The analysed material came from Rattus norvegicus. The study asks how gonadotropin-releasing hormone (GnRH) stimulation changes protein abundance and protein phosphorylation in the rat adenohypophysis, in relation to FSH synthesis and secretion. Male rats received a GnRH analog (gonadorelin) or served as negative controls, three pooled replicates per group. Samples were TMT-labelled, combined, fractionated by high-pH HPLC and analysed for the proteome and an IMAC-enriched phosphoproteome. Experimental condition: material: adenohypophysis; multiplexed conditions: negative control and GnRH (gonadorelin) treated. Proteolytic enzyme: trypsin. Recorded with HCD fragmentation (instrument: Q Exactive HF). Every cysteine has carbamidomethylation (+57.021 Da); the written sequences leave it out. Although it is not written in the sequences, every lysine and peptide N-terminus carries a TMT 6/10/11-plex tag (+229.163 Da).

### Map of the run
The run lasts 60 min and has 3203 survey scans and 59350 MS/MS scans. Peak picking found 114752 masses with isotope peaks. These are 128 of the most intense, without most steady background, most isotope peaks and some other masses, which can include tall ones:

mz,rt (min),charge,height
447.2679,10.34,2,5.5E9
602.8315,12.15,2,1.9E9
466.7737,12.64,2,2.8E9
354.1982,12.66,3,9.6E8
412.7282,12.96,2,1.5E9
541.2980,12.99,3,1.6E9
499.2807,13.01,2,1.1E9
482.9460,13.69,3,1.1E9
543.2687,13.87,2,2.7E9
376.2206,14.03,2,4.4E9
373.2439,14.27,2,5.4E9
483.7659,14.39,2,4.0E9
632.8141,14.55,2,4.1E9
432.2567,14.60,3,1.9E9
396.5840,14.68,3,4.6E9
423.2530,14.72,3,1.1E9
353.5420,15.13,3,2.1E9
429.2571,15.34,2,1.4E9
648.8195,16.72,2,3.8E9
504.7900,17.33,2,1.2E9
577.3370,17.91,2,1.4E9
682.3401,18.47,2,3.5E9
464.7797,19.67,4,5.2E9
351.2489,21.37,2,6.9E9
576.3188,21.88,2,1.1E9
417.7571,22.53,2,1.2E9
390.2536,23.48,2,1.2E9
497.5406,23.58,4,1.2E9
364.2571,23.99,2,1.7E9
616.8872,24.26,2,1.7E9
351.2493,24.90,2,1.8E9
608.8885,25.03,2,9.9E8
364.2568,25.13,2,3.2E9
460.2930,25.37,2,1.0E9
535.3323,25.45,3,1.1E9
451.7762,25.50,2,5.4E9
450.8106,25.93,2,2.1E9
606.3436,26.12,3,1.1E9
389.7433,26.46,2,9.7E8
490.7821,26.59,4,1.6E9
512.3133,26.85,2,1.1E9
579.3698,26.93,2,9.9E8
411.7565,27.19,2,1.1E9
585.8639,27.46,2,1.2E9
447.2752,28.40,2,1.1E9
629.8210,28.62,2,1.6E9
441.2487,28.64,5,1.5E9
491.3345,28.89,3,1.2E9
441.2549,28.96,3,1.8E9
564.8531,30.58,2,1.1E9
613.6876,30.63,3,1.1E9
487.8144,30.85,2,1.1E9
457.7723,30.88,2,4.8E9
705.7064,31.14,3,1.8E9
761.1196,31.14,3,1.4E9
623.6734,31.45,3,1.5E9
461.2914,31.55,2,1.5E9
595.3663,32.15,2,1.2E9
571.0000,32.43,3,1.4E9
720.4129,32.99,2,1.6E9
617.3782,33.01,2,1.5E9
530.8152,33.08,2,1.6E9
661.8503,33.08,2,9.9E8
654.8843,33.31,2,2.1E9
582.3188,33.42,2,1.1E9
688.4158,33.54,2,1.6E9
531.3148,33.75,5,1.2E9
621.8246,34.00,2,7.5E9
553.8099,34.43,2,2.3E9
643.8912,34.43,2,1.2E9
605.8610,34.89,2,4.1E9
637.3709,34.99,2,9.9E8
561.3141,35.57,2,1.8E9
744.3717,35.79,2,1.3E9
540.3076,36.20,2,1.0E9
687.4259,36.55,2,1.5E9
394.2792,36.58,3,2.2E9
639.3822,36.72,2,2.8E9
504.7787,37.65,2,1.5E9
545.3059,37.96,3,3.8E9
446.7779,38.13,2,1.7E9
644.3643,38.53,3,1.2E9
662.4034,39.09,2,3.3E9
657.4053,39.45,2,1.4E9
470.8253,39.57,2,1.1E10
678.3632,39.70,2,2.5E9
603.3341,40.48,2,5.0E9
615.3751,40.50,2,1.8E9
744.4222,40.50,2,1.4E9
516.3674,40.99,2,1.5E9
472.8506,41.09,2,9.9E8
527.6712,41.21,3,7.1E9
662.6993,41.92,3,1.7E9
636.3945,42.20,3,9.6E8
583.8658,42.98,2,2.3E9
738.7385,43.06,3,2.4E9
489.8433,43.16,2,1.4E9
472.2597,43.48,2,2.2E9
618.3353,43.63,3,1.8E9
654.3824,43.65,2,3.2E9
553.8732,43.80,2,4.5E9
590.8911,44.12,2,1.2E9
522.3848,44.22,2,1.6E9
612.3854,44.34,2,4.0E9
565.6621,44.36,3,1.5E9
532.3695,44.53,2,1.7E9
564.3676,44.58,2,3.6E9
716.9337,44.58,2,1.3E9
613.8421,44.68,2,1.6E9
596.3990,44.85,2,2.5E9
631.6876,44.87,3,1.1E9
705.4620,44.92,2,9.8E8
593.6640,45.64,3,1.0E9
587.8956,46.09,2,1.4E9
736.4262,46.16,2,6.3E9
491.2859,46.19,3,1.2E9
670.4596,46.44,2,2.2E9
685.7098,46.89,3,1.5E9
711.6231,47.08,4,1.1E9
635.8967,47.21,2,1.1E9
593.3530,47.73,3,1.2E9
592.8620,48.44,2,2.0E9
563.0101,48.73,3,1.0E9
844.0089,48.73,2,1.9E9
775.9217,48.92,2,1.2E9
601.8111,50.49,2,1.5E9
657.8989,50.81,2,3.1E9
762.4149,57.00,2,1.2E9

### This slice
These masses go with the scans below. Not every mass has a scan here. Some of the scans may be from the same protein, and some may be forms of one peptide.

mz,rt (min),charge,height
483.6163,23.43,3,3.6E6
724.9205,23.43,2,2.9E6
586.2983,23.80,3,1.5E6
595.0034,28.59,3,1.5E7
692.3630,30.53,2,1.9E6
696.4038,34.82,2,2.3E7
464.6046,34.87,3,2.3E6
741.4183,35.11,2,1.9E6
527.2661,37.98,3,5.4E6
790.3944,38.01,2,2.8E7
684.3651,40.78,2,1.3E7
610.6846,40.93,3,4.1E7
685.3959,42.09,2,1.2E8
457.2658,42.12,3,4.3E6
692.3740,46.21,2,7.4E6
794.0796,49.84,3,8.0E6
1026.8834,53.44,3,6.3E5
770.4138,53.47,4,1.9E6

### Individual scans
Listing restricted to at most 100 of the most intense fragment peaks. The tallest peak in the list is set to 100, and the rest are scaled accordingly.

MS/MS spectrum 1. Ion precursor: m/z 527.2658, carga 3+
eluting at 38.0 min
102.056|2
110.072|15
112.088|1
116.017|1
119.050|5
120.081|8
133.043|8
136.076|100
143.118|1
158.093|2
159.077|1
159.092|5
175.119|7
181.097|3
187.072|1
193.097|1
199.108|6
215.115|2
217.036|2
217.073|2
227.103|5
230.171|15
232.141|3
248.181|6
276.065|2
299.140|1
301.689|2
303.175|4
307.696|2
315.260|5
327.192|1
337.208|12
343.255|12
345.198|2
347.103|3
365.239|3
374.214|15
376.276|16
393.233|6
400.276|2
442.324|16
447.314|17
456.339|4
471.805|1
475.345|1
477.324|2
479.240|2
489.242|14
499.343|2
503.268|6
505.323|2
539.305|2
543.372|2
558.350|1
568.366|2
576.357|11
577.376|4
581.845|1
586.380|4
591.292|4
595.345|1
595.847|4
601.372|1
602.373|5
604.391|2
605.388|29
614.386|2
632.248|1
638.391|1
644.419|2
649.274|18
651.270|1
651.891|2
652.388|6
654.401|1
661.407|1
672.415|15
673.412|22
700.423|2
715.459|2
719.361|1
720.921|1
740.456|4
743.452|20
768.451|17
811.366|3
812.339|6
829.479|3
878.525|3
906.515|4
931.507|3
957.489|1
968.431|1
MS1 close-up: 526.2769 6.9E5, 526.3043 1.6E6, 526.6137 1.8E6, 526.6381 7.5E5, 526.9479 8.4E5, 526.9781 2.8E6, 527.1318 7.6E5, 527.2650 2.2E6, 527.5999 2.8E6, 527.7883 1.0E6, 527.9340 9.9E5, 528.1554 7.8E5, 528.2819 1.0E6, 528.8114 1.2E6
ID: IVYYYCDAAGR
Estimated confidence: near certain, 99%
Peak annotations: y1 = 175.119, y2 = 232.141, y3 = 303.175, y4 = 374.214, y5 = 489.242, y6 = 649.274, y7 = 812.339, b1 = 343.255, b2 = 442.324, b3 = 605.388, b4 = 768.451, b5 = 931.507, y1-NH3 = 158.093, y2-NH3 = 215.115, y6-NH3 = 632.248, a1 = 315.260, a4 = 740.456, int DA-CO = 159.077, int DA = 187.072, int CD = 276.065, int CDA = 347.103, R-NH3 immonium = 112.088, C(cam) immonium = 133.043, Y immonium = 136.076, whole tag = 230.171

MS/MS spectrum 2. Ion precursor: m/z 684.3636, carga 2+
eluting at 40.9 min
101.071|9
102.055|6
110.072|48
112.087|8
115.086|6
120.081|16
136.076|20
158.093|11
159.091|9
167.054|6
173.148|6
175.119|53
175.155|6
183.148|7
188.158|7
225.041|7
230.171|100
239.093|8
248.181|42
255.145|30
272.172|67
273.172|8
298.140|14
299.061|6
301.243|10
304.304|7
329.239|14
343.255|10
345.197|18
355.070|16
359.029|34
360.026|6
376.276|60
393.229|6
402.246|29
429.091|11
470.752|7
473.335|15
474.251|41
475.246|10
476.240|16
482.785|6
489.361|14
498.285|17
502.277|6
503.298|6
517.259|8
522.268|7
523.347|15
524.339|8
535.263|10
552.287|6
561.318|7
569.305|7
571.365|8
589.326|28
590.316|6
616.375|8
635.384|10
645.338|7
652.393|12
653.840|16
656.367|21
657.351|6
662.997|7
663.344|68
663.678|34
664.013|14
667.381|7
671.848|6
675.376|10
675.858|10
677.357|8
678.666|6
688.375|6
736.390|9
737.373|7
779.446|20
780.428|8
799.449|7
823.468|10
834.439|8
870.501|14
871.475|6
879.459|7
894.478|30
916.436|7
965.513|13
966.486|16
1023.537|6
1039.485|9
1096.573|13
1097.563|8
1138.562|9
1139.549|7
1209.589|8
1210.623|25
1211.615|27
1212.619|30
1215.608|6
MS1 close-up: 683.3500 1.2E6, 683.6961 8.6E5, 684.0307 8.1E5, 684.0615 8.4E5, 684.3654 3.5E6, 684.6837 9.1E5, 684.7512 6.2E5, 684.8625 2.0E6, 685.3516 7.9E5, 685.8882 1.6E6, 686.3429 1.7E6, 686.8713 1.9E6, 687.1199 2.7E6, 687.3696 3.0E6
ID: VSSLYDAMPR
Estimated confidence: near certain, 99%
Peak annotations: y1 = 175.119, y2 = 272.172, y4 = 474.251, y9 = 1039.485, b1 = 329.239, b3 = 503.298, b4 = 616.375, b5 = 779.446, b6 = 894.478, b7 = 965.513, b8 = 1096.573, y1-NH3 = 158.093, y2-NH3 = 255.145, a1 = 301.243, prec-NH3^2 = 675.858, R-NH3 immonium = 112.087, Y immonium = 136.076, whole tag = 230.171

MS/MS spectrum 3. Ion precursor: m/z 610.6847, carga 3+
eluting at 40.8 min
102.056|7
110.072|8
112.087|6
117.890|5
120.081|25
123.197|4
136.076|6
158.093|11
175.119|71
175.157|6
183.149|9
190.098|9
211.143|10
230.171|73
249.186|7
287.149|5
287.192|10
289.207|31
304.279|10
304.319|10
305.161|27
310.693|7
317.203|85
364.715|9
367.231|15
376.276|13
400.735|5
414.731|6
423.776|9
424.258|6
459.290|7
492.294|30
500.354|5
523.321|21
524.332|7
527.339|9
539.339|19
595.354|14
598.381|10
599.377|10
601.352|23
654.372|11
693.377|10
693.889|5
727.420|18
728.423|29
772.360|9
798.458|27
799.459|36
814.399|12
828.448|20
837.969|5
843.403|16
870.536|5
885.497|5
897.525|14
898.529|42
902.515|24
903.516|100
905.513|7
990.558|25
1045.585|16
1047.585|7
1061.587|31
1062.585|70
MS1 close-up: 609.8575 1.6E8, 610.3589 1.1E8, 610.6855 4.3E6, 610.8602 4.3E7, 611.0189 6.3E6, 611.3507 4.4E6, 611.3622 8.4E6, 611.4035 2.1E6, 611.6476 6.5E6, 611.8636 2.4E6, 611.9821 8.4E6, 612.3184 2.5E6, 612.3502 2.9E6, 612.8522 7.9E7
ID: GHVPLLAVCDYK
Estimated confidence: very likely, 90%
Peak annotations: y1 = 376.276, y2 = 539.339, y3 = 654.372, y4 = 814.399, b1 = 287.192, b2 = 424.258, b3 = 523.321, b4^2 = 310.693, b5^2 = 367.231, b6^2 = 423.776, b7^2 = 459.290, H immonium = 110.072, Y immonium = 136.076, whole tag = 230.171
Looks chimeric with: SPIAEAVFR, 2+, precursor 609.86. Ions: y1 = 175.119, y4 = 492.294, b3 = 527.339, b4 = 598.381, b5 = 727.420, b6 = 798.458, b7 = 897.525, y8 = 902.515

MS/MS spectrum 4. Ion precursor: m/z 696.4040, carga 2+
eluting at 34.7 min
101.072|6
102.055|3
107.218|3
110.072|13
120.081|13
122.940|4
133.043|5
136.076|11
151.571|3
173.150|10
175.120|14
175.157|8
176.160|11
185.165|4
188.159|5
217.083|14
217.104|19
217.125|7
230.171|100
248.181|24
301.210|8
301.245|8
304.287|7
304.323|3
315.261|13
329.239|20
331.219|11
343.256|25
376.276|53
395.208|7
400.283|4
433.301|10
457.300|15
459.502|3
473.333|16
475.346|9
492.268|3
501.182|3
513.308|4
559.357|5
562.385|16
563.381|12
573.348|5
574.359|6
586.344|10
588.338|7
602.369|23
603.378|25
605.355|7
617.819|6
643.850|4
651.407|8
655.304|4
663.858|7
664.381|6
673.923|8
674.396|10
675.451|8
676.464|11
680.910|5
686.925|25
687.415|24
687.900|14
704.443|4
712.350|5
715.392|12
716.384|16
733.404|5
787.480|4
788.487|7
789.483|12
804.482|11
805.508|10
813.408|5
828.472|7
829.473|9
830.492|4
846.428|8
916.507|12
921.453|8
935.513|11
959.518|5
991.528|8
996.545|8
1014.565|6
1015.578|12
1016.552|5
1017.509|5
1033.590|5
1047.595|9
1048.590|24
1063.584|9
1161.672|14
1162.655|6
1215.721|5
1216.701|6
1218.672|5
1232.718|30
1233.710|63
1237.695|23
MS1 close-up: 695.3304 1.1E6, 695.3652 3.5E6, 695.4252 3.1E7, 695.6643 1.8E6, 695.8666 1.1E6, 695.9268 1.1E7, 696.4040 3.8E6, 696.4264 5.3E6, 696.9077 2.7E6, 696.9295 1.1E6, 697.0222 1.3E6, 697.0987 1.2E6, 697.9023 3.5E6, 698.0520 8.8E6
ID: VQMEELGK
Estimated confidence: very likely, 90%
Peak annotations: y1 = 376.276, y2 = 433.301, y5 = 804.482, y6 = 935.513, y7 = 1063.584, b1 = 329.239, b2 = 457.300, b3 = 588.338, b5 = 846.428, b6 = 959.518, b7 = 1016.552, a1 = 301.245, prec-NH3^2 = 687.900, Q immonium = 101.072, E immonium = 102.055, whole tag = 230.171

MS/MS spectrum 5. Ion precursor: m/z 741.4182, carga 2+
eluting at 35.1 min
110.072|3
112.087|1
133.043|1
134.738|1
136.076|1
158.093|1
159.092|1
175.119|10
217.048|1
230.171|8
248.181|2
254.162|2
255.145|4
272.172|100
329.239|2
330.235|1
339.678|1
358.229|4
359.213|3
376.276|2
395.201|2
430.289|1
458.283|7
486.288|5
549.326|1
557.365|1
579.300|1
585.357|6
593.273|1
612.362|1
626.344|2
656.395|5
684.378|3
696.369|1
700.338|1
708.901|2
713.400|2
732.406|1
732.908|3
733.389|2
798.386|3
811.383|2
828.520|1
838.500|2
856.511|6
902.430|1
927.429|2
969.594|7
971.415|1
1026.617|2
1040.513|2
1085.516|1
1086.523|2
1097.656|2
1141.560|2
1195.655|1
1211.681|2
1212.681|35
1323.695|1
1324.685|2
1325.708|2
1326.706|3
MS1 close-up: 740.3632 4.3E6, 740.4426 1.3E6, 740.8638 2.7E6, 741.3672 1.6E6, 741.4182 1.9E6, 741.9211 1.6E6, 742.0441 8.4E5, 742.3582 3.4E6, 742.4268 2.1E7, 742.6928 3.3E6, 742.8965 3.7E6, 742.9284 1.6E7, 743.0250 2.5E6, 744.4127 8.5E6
ID: SIQEELQHLR
Estimated confidence: toss-up, 50%
Could also be: ELRDLQPEPR (long shot, 10%)
More than one peptide fits the precursor and some of the fragments.
Peak annotations for the leading candidate: y1 = 175.119, b2 = 430.289, y1-NH3 = 158.093, prec-H2O^2 = 732.406, prec-NH3^2 = 732.908, H immonium = 110.072, R-NH3 immonium = 112.087, whole tag = 230.171

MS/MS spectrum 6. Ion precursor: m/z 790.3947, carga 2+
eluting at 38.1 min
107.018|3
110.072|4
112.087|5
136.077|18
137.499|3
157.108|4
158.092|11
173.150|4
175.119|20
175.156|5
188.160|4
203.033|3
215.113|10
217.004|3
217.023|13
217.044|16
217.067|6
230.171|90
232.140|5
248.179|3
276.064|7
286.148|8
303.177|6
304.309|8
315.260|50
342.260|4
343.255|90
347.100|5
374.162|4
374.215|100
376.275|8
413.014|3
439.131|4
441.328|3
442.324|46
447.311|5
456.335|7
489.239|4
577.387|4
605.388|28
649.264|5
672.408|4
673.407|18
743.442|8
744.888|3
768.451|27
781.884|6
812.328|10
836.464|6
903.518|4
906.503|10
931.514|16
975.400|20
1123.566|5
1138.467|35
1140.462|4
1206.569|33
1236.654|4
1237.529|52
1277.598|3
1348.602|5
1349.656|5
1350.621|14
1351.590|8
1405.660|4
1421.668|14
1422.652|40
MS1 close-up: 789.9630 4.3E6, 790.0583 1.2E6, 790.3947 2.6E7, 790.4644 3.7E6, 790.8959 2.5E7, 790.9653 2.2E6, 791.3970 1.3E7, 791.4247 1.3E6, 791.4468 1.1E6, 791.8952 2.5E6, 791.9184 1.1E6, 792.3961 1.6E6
Same neutral mass as scan 1, at another charge and at about the same time. Recurring here: that scan's b5, y1, y2, y3, y4, y5, y6 and y7.
ID: IVYYYCDAAGR
Estimated confidence: near certain, 99%
Peak annotations: y1 = 175.119, y2 = 232.140, y3 = 303.177, y4 = 374.215, y5 = 489.239, y6 = 649.264, y7 = 812.328, y8 = 975.400, y9 = 1138.467, y10 = 1237.529, b1 = 343.255, b2 = 442.324, b3 = 605.388, b4 = 768.451, b5 = 931.514, b7 = 1206.569, b8 = 1277.598, b10 = 1405.660, y1-H2O = 157.108, y1-NH3 = 158.092, y2-NH3 = 215.113, y3-NH3 = 286.148, a1 = 315.260, a3 = 577.387, a5 = 903.518, prec-NH3^2 = 781.884, int CD = 276.064, int CDA = 347.100, int YCD = 439.131, R-NH3 immonium = 112.087, Y immonium = 136.077, whole tag = 230.171

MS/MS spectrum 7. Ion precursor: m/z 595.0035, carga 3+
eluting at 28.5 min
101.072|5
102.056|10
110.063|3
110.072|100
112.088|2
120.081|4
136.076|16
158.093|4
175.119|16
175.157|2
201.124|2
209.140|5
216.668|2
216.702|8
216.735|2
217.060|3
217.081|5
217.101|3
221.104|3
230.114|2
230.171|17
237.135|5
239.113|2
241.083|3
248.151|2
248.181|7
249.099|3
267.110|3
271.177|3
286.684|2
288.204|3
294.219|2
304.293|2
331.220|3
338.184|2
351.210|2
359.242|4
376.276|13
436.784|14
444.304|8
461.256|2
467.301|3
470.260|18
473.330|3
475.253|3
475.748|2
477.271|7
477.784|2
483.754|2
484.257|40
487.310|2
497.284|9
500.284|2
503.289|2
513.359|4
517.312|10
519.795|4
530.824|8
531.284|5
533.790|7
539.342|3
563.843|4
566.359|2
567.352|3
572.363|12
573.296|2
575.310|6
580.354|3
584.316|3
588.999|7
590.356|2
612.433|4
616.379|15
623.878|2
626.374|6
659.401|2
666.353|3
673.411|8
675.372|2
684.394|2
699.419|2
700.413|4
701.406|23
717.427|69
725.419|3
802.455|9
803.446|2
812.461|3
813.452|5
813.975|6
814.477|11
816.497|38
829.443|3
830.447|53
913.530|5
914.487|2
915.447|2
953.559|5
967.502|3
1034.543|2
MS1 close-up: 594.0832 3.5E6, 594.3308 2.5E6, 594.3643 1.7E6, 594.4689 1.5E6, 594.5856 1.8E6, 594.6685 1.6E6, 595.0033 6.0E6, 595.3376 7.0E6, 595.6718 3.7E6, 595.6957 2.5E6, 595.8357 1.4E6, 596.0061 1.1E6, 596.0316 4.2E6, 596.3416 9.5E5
ID: TLQEEHVTVTQLR
Estimated confidence: near certain, 99%
Peak annotations: y1 = 175.119, y2 = 288.204, y4 = 517.312, y5 = 616.379, y6 = 717.427, y7 = 816.497, y8 = 953.559, b1 = 331.220, b2 = 444.304, b3 = 572.363, b4 = 701.406, b5 = 830.447, b6 = 967.502, b6^2 = 484.257, b7^2 = 533.790, b8^2 = 584.316, y1-NH3 = 158.093, y2-NH3 = 271.177, y4-NH3 = 500.284, y6-H2O = 699.419, b6-H2O^2 = 475.253, b6-NH3^2 = 475.748, b8-H2O^2 = 575.310, b10-H2O^2 = 675.372, a4 = 673.411, a5 = 802.455, prec-H2O^3 = 588.999, int VT = 201.124, int HV-CO = 209.140, int TQ = 230.114, int HV = 237.135, int EH-CO = 239.113, int EH-H2O = 249.099, int EH = 267.110, int HVT = 338.184, Q immonium = 101.072, E immonium = 102.056, H immonium = 110.072, R-NH3 immonium = 112.088, whole tag = 230.171

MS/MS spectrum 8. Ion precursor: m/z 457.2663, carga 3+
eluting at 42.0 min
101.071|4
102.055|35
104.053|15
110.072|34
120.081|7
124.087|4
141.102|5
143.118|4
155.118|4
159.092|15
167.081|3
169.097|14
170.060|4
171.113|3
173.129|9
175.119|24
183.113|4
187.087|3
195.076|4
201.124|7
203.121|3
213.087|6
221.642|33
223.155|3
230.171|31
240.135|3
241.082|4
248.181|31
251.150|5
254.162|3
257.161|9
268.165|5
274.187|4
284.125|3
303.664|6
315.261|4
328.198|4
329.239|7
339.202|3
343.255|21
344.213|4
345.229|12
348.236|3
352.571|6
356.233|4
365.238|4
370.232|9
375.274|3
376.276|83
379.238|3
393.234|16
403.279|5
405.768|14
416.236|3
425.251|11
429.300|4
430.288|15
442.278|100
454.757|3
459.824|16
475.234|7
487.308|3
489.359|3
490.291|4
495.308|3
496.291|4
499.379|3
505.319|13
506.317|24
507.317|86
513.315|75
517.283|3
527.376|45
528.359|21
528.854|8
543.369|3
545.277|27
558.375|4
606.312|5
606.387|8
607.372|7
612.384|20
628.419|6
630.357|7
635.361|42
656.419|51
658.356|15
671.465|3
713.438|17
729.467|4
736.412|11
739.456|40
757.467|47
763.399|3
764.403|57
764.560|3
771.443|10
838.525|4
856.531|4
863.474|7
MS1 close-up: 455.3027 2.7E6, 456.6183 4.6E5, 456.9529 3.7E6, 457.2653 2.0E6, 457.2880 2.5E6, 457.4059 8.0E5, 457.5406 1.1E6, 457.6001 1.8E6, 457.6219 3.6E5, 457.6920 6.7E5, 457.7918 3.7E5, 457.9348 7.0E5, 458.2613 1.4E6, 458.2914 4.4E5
ID: YLEEVMK
Estimated confidence: near certain, 99%
Peak annotations: y1 = 376.276, y2 = 507.317, y2^2 = 254.162, y3 = 606.387, b1 = 393.234, b2 = 506.317, b3 = 635.361, b4 = 764.403, b5 = 863.474, y2-NH3 = 490.291, a1 = 365.238, a3 = 607.372, a4 = 736.412, E immonium = 102.055, M immonium = 104.053, whole tag = 230.171

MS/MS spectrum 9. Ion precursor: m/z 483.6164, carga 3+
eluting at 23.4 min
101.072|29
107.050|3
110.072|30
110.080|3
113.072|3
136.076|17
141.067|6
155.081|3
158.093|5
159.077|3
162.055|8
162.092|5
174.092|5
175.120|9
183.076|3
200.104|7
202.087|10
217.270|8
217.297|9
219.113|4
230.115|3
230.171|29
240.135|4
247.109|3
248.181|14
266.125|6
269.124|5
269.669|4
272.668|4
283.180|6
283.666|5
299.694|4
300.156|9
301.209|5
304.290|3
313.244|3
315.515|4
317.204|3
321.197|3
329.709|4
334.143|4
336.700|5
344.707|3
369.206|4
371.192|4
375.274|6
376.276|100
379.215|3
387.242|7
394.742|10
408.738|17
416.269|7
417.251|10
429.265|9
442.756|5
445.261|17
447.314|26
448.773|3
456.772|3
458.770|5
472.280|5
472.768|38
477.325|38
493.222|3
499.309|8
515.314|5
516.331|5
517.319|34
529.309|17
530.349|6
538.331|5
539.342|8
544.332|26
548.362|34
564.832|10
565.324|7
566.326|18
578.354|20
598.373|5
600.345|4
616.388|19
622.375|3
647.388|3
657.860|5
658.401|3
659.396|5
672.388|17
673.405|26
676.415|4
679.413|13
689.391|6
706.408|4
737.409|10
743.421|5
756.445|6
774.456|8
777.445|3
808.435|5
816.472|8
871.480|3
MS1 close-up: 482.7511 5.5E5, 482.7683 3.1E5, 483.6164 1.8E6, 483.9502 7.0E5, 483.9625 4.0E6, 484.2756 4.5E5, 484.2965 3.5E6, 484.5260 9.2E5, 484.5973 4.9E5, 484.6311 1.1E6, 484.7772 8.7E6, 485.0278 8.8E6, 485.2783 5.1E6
ID: ASGVQAQMAK
Estimated confidence: near certain, 99%
Peak annotations: y1 = 376.276, y2 = 447.314, y3 = 578.354, y4 = 706.408, y5 = 777.445, b1 = 301.209, b3 = 445.261, b4 = 544.332, b5 = 672.388, b6 = 743.421, b7 = 871.480, y4-NH3 = 689.391, Q immonium = 101.072, whole tag = 230.171

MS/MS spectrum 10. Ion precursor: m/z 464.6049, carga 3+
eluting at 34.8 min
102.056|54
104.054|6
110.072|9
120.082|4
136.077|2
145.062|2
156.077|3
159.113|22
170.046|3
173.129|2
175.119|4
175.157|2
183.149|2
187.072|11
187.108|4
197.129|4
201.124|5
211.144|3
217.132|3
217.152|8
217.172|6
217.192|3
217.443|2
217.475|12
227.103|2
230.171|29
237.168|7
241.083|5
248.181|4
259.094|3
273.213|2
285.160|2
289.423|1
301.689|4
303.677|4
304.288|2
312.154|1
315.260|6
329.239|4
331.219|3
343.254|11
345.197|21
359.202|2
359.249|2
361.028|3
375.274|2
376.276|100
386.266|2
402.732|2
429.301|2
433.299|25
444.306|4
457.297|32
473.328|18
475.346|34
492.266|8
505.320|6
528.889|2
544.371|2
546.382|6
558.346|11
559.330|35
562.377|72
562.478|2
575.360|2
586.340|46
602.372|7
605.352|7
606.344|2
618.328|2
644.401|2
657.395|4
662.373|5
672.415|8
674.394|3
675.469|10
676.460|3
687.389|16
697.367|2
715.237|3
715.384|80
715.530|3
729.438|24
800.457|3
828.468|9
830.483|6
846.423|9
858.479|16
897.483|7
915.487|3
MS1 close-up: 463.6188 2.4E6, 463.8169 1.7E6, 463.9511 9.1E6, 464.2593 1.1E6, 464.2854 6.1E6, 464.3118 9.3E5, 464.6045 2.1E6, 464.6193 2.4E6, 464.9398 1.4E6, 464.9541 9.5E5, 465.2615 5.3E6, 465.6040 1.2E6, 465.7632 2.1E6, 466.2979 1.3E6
Same neutral mass as scan 4, in a different charge state and at about the same time. Recurring here: scan 4's b1, b2, b5, y1 and y2.
ID: VQMEELGK
Estimated confidence: very likely, 90%
Could also be: VQEMELGK (long shot, 5%)
The peaks leave doubt about the order of one residue pair.
Peak annotations for the leading candidate: y1 = 376.276, y2 = 433.299, y2^2 = 217.152, y3 = 546.382, b1 = 329.239, b2 = 457.297, b5 = 846.423, y1-NH3 = 359.249, a2 = 429.301, E immonium = 102.056, M immonium = 104.054, whole tag = 230.171

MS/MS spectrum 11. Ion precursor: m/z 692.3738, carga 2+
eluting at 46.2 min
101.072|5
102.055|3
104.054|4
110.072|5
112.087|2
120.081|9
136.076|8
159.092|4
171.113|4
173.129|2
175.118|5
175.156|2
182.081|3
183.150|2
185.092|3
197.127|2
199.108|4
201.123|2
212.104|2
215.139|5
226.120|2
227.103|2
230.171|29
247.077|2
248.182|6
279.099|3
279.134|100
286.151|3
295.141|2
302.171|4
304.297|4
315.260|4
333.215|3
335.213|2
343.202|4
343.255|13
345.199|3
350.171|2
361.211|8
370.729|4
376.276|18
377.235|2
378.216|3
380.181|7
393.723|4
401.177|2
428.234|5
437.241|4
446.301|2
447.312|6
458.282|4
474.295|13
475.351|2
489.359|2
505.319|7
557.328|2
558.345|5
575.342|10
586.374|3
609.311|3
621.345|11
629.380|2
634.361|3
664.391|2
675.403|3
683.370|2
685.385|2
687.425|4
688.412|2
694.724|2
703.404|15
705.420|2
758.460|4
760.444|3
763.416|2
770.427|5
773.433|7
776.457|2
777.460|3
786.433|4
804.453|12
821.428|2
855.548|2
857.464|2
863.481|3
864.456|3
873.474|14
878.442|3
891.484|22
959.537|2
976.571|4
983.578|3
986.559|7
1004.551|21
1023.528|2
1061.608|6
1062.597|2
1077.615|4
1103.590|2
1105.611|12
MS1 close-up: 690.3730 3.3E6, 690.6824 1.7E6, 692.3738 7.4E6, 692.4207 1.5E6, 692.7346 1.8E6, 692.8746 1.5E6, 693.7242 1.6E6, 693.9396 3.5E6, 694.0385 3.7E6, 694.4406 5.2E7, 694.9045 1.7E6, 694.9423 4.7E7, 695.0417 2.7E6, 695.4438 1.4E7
ID: MITQTSLTPY
Estimated confidence: near certain, 99%
Peak annotations: y1 = 182.081, y2 = 279.134, y3 = 380.181, y9 = 1023.528, b1 = 361.211, b2 = 474.295, b3 = 575.342, b4 = 703.404, b5 = 804.453, b6 = 891.484, b8 = 1105.611, b3-H2O = 557.328, b4-H2O = 685.385, b5-H2O = 786.433, b6-H2O = 873.474, b7-H2O = 986.559, a1 = 333.215, a2 = 446.301, a4 = 675.403, a5 = 776.457, a6 = 863.481, a8 = 1077.615, prec-H2O^2 = 683.370, int TP-CO = 171.113, int SL-CO = 173.129, int IT-H2O = 197.127, int TP = 199.108, int SL = 201.123, int IT = 215.139, int TSL = 302.171, Q immonium = 101.072, M immonium = 104.054, Y immonium = 136.076, whole tag = 230.171

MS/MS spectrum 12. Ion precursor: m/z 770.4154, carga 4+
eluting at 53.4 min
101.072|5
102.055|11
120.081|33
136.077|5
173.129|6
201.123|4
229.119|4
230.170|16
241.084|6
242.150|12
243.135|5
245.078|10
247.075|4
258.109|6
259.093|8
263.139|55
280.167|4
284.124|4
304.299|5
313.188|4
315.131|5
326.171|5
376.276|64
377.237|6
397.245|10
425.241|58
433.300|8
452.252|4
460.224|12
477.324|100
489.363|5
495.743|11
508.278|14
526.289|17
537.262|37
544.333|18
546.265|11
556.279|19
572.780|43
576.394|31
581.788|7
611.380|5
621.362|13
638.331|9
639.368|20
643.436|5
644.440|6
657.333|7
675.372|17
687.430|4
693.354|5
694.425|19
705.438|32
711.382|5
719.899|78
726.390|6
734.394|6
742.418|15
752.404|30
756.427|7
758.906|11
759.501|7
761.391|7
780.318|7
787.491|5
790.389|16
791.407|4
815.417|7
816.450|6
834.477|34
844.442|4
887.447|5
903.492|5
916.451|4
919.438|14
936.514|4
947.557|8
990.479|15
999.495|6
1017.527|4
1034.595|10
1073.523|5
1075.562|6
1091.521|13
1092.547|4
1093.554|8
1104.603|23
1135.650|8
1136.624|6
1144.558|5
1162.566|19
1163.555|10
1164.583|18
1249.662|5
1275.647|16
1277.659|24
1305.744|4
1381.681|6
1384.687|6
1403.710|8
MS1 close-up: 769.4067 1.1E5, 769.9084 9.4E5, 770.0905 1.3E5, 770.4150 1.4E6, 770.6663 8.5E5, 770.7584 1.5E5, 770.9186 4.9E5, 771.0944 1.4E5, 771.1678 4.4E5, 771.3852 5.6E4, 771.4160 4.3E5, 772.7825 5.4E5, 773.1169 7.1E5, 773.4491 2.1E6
ID: SQVMDEATALQLQEGLTSIEEVTK
Estimated confidence: near certain, 99%
Peak annotations: y1 = 376.276, y2 = 477.324, y3 = 576.394, y4 = 705.438, y5 = 834.477, y6 = 947.557, y7 = 1034.595, y8 = 1135.650, y10 = 1305.744, b3 = 544.333, b4 = 675.372, b5 = 790.389, b6 = 919.438, b7 = 990.479, b8 = 1091.521, b9 = 1162.566, b10 = 1275.647, b11 = 1403.710, y4-H2O = 687.430, y19-NH3^2 = 1136.624, b8-H2O = 1073.523, b9-H2O = 1144.558, int ALQ = 313.188, int QEG = 315.131, Q immonium = 101.072, E immonium = 102.055, whole tag = 230.170

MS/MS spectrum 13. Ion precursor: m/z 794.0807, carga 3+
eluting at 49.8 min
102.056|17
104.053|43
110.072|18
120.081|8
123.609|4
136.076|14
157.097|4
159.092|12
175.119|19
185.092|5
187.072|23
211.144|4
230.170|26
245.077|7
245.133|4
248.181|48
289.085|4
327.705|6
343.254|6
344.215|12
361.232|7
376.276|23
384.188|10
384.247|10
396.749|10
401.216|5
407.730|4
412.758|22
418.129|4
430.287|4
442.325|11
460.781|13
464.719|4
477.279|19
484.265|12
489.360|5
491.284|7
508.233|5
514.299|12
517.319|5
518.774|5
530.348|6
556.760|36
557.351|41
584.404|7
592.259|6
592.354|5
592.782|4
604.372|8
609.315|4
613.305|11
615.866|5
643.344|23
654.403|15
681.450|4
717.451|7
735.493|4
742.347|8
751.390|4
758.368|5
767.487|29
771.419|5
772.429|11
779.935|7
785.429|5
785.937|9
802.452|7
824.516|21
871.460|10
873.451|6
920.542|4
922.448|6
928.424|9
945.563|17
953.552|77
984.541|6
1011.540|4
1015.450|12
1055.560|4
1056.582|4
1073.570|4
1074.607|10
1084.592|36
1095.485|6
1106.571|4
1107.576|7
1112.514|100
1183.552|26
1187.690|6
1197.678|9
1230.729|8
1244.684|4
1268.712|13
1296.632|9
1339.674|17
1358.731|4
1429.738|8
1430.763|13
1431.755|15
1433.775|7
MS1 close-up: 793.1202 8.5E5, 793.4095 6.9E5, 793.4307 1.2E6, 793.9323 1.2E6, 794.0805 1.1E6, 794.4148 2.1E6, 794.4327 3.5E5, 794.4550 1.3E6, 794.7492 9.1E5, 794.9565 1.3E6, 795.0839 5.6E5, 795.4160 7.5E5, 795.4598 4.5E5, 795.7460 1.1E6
ID: LVDPLGEMLAPSWEEHATR
Estimated confidence: near certain, 99%
Peak annotations: y1 = 175.119, y4 = 484.265, y5 = 613.305, y6 = 742.347, y7 = 928.424, y7^2 = 464.719, y8^2 = 508.233, y9 = 1112.514, y9^2 = 556.760, y10 = 1183.552, y11 = 1296.632, b1 = 343.254, b2 = 442.325, b3 = 557.351, b4 = 654.403, b5 = 767.487, b6 = 824.516, b7 = 953.552, b8 = 1084.592, b9 = 1197.678, b10 = 1268.712, y9-NH3 = 1095.485, int PS-CO = 157.097, int PS = 185.092, int GE = 187.072, int PL = 211.144, int ML = 245.133, E immonium = 102.056, M immonium = 104.053, H immonium = 110.072, W immonium = 159.092, whole tag = 230.170

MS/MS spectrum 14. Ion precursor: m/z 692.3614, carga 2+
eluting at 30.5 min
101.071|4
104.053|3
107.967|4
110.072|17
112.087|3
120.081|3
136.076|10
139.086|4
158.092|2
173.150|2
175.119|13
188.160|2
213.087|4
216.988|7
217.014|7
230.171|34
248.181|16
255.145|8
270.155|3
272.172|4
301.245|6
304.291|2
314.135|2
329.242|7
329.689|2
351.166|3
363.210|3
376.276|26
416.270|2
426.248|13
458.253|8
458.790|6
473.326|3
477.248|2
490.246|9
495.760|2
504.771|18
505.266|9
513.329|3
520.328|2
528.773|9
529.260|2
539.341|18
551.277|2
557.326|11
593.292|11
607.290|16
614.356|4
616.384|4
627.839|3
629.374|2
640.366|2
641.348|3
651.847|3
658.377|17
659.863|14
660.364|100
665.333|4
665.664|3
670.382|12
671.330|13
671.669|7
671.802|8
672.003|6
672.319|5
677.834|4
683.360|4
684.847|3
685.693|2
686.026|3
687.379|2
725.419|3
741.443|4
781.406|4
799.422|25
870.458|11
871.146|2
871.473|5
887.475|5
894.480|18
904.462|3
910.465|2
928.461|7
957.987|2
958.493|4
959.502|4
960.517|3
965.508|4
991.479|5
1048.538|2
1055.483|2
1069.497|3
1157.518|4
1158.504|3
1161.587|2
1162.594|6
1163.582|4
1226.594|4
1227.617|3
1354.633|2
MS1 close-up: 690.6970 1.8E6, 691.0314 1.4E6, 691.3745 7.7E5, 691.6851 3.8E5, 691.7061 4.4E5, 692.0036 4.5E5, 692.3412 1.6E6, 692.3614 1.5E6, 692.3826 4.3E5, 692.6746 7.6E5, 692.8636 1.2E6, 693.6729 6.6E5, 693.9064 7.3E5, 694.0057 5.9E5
Against scan 2, the neutral mass is about 16.00 Da heavier. Recurring here: that scan's b1, b4, b6, b7, y1 and y2. Moved by the same mass: scan 2's y4 to 490.246, y9 to 1055.483.
ID: VSSLYDAM(ox)PR
Estimated confidence: likely, 80%
Peak annotations: y1 = 175.119, y2 = 272.172, y4 = 490.246, y9 = 1055.483, b1 = 329.242, b2 = 416.270, b4 = 616.384, b6 = 894.480, b7 = 965.508, y1-NH3 = 158.092, y2-NH3 = 255.145, y4-CH4SO = 426.248, y9-CH4SO = 991.479, a1 = 301.245, prec-CH4SO^2 = 660.364, prec-H2O^2 = 683.360, M immonium = 104.053, R-NH3 immonium = 112.087, Y immonium = 136.076, whole tag = 230.171

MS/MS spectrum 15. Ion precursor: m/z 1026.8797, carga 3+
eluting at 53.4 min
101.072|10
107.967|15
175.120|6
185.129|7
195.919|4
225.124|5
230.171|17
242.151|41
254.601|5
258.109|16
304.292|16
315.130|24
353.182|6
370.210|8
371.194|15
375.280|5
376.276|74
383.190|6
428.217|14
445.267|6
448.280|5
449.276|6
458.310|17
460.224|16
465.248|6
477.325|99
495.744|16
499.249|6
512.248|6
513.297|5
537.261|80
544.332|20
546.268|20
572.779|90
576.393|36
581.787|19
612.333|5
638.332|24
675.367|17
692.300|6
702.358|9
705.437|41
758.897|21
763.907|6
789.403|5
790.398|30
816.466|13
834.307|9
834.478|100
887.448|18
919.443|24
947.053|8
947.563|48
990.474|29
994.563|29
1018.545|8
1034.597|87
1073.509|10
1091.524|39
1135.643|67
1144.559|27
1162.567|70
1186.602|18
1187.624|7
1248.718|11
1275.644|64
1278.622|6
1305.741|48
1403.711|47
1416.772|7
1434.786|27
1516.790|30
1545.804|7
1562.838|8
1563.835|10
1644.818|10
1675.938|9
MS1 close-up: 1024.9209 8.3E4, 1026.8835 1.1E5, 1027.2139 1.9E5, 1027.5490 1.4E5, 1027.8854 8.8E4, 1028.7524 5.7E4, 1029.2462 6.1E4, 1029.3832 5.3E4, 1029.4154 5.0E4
Same neutral mass as scan 12, in a different charge state and at about the same time. Recurring here: that scan's y2, y3, y4, y5, y6, y7, y8 and y10.
ID: SQVMDEATALQLQEGLTSIEEVTK
Estimated confidence: near certain, 99%
Peak annotations: y1 = 376.276, y2 = 477.325, y3 = 576.393, y4 = 705.437, y5 = 834.478, y6 = 947.563, y7 = 1034.597, y8 = 1135.643, y9 = 1248.718, y10 = 1305.741, y11 = 1434.786, y12 = 1562.838, y13 = 1675.938, y16^2 = 994.563, b2 = 445.267, b3 = 544.332, b4 = 675.367, b5 = 790.398, b6 = 919.443, b7 = 990.474, b8 = 1091.524, b9 = 1162.567, b10 = 1275.644, b11 = 1403.711, b12 = 1516.790, y5-H2O = 816.466, y11-H2O = 1416.772, y12-NH3 = 1545.804, b8-H2O = 1073.509, b9-H2O = 1144.559, int AL = 185.129, int LQ = 242.151, int QE = 258.109, int QEG = 315.130, int LQE-H2O = 353.182, int QLQ = 370.210, int LQE = 371.194, int LQEG = 428.217, int QLQE = 499.249, Q immonium = 101.072, whole tag = 230.171, y12+i = 1563.835

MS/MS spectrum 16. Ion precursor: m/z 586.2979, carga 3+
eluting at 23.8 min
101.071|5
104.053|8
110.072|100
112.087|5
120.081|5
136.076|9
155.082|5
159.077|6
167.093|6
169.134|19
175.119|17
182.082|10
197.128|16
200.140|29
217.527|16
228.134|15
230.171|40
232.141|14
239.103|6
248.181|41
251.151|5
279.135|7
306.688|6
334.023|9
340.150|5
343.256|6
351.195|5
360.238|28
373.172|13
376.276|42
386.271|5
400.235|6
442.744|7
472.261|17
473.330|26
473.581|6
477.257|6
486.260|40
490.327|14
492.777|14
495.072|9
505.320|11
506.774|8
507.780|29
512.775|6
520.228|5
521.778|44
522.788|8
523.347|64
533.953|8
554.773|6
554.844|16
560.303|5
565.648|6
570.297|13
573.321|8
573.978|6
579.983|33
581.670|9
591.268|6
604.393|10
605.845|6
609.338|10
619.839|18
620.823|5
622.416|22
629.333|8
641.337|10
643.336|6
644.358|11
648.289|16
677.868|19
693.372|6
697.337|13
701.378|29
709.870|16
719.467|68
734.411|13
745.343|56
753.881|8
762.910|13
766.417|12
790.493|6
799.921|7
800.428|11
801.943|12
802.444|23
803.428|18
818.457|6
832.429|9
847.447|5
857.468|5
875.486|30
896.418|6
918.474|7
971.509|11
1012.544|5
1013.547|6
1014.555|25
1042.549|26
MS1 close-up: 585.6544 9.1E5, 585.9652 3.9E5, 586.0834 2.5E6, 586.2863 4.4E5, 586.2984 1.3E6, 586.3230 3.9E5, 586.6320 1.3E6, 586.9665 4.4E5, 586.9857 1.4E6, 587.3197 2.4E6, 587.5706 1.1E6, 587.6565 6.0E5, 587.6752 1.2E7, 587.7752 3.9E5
ID: IFPSGSGHPGAAGGCR
Estimated confidence: near certain, 99%
Peak annotations: y1 = 175.119, y5 = 520.228, y6 = 591.268, y7 = 648.289, y8 = 745.343, y8^2 = 373.172, b1 = 343.256, b2 = 490.327, b6 = 818.457, b7 = 875.486, b8 = 1012.544, b8^2 = 506.774, b7-H2O = 857.468, H immonium = 110.072, R-NH3 immonium = 112.087, F immonium = 120.081, whole tag = 230.171, b8+i = 1013.547

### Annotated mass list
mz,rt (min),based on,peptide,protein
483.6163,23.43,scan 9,ASGVQAQMAK,Rbms1
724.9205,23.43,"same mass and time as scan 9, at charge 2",ASGVQAQMAK,Rbms1
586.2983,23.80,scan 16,IFPSGSGHPGAAGGCR,Rbms1
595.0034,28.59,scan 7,TLQEEHVTVTQLR,Plec
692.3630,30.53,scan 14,VSSLYDAM(ox)PR (uncertain),"Plec, if the peptide is right"
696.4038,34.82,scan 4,VQMEELGK,Plec
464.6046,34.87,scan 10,VQMEELGK,Plec
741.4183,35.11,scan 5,SIQEELQHLR (uncertain),"Plec, if the peptide is right"
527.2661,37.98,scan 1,IVYYYCDAAGR,Pgm3
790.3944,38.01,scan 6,IVYYYCDAAGR,Pgm3
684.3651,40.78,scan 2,VSSLYDAMPR,Plec
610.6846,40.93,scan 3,GHVPLLAVCDYK,Plec
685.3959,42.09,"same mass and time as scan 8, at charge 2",YLEEVMK,Pgm3
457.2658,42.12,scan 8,YLEEVMK,Pgm3
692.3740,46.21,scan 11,MITQTSLTPY,Rbms1
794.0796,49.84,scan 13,LVDPLGEMLAPSWEEHATR,Pgm3
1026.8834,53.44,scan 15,SQVMDEATALQLQEGLTSIEEVTK,Plec
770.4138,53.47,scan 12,SQVMDEATALQLQEGLTSIEEVTK,Plec

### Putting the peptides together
- Scans 1, 6, 8 and 13: 3 peptides of Phosphoacetylglucosamine mutase (Pgm3, A6I1U8). These scans cover residues 75-93, 282-292 and 337-343 of its 552 residues.
- Scans 2, 3, 4, 7, 10, 12 and 15: 5 peptides of Plectin (Plec, P30427). These scans cover residues 398-407, 945-956, 1735-1747, 2375-2382 and 4040-4063 of its 4687 residues. Scans 5 and 14 may belong here too.
- Scans 9, 11 and 16: 3 peptides of RNA binding motif, single stranded interacting protein 1 (Rbms1, A0A8L2Q545). These scans cover residues 2-17, 123-132 and 277-286 of its 406 residues.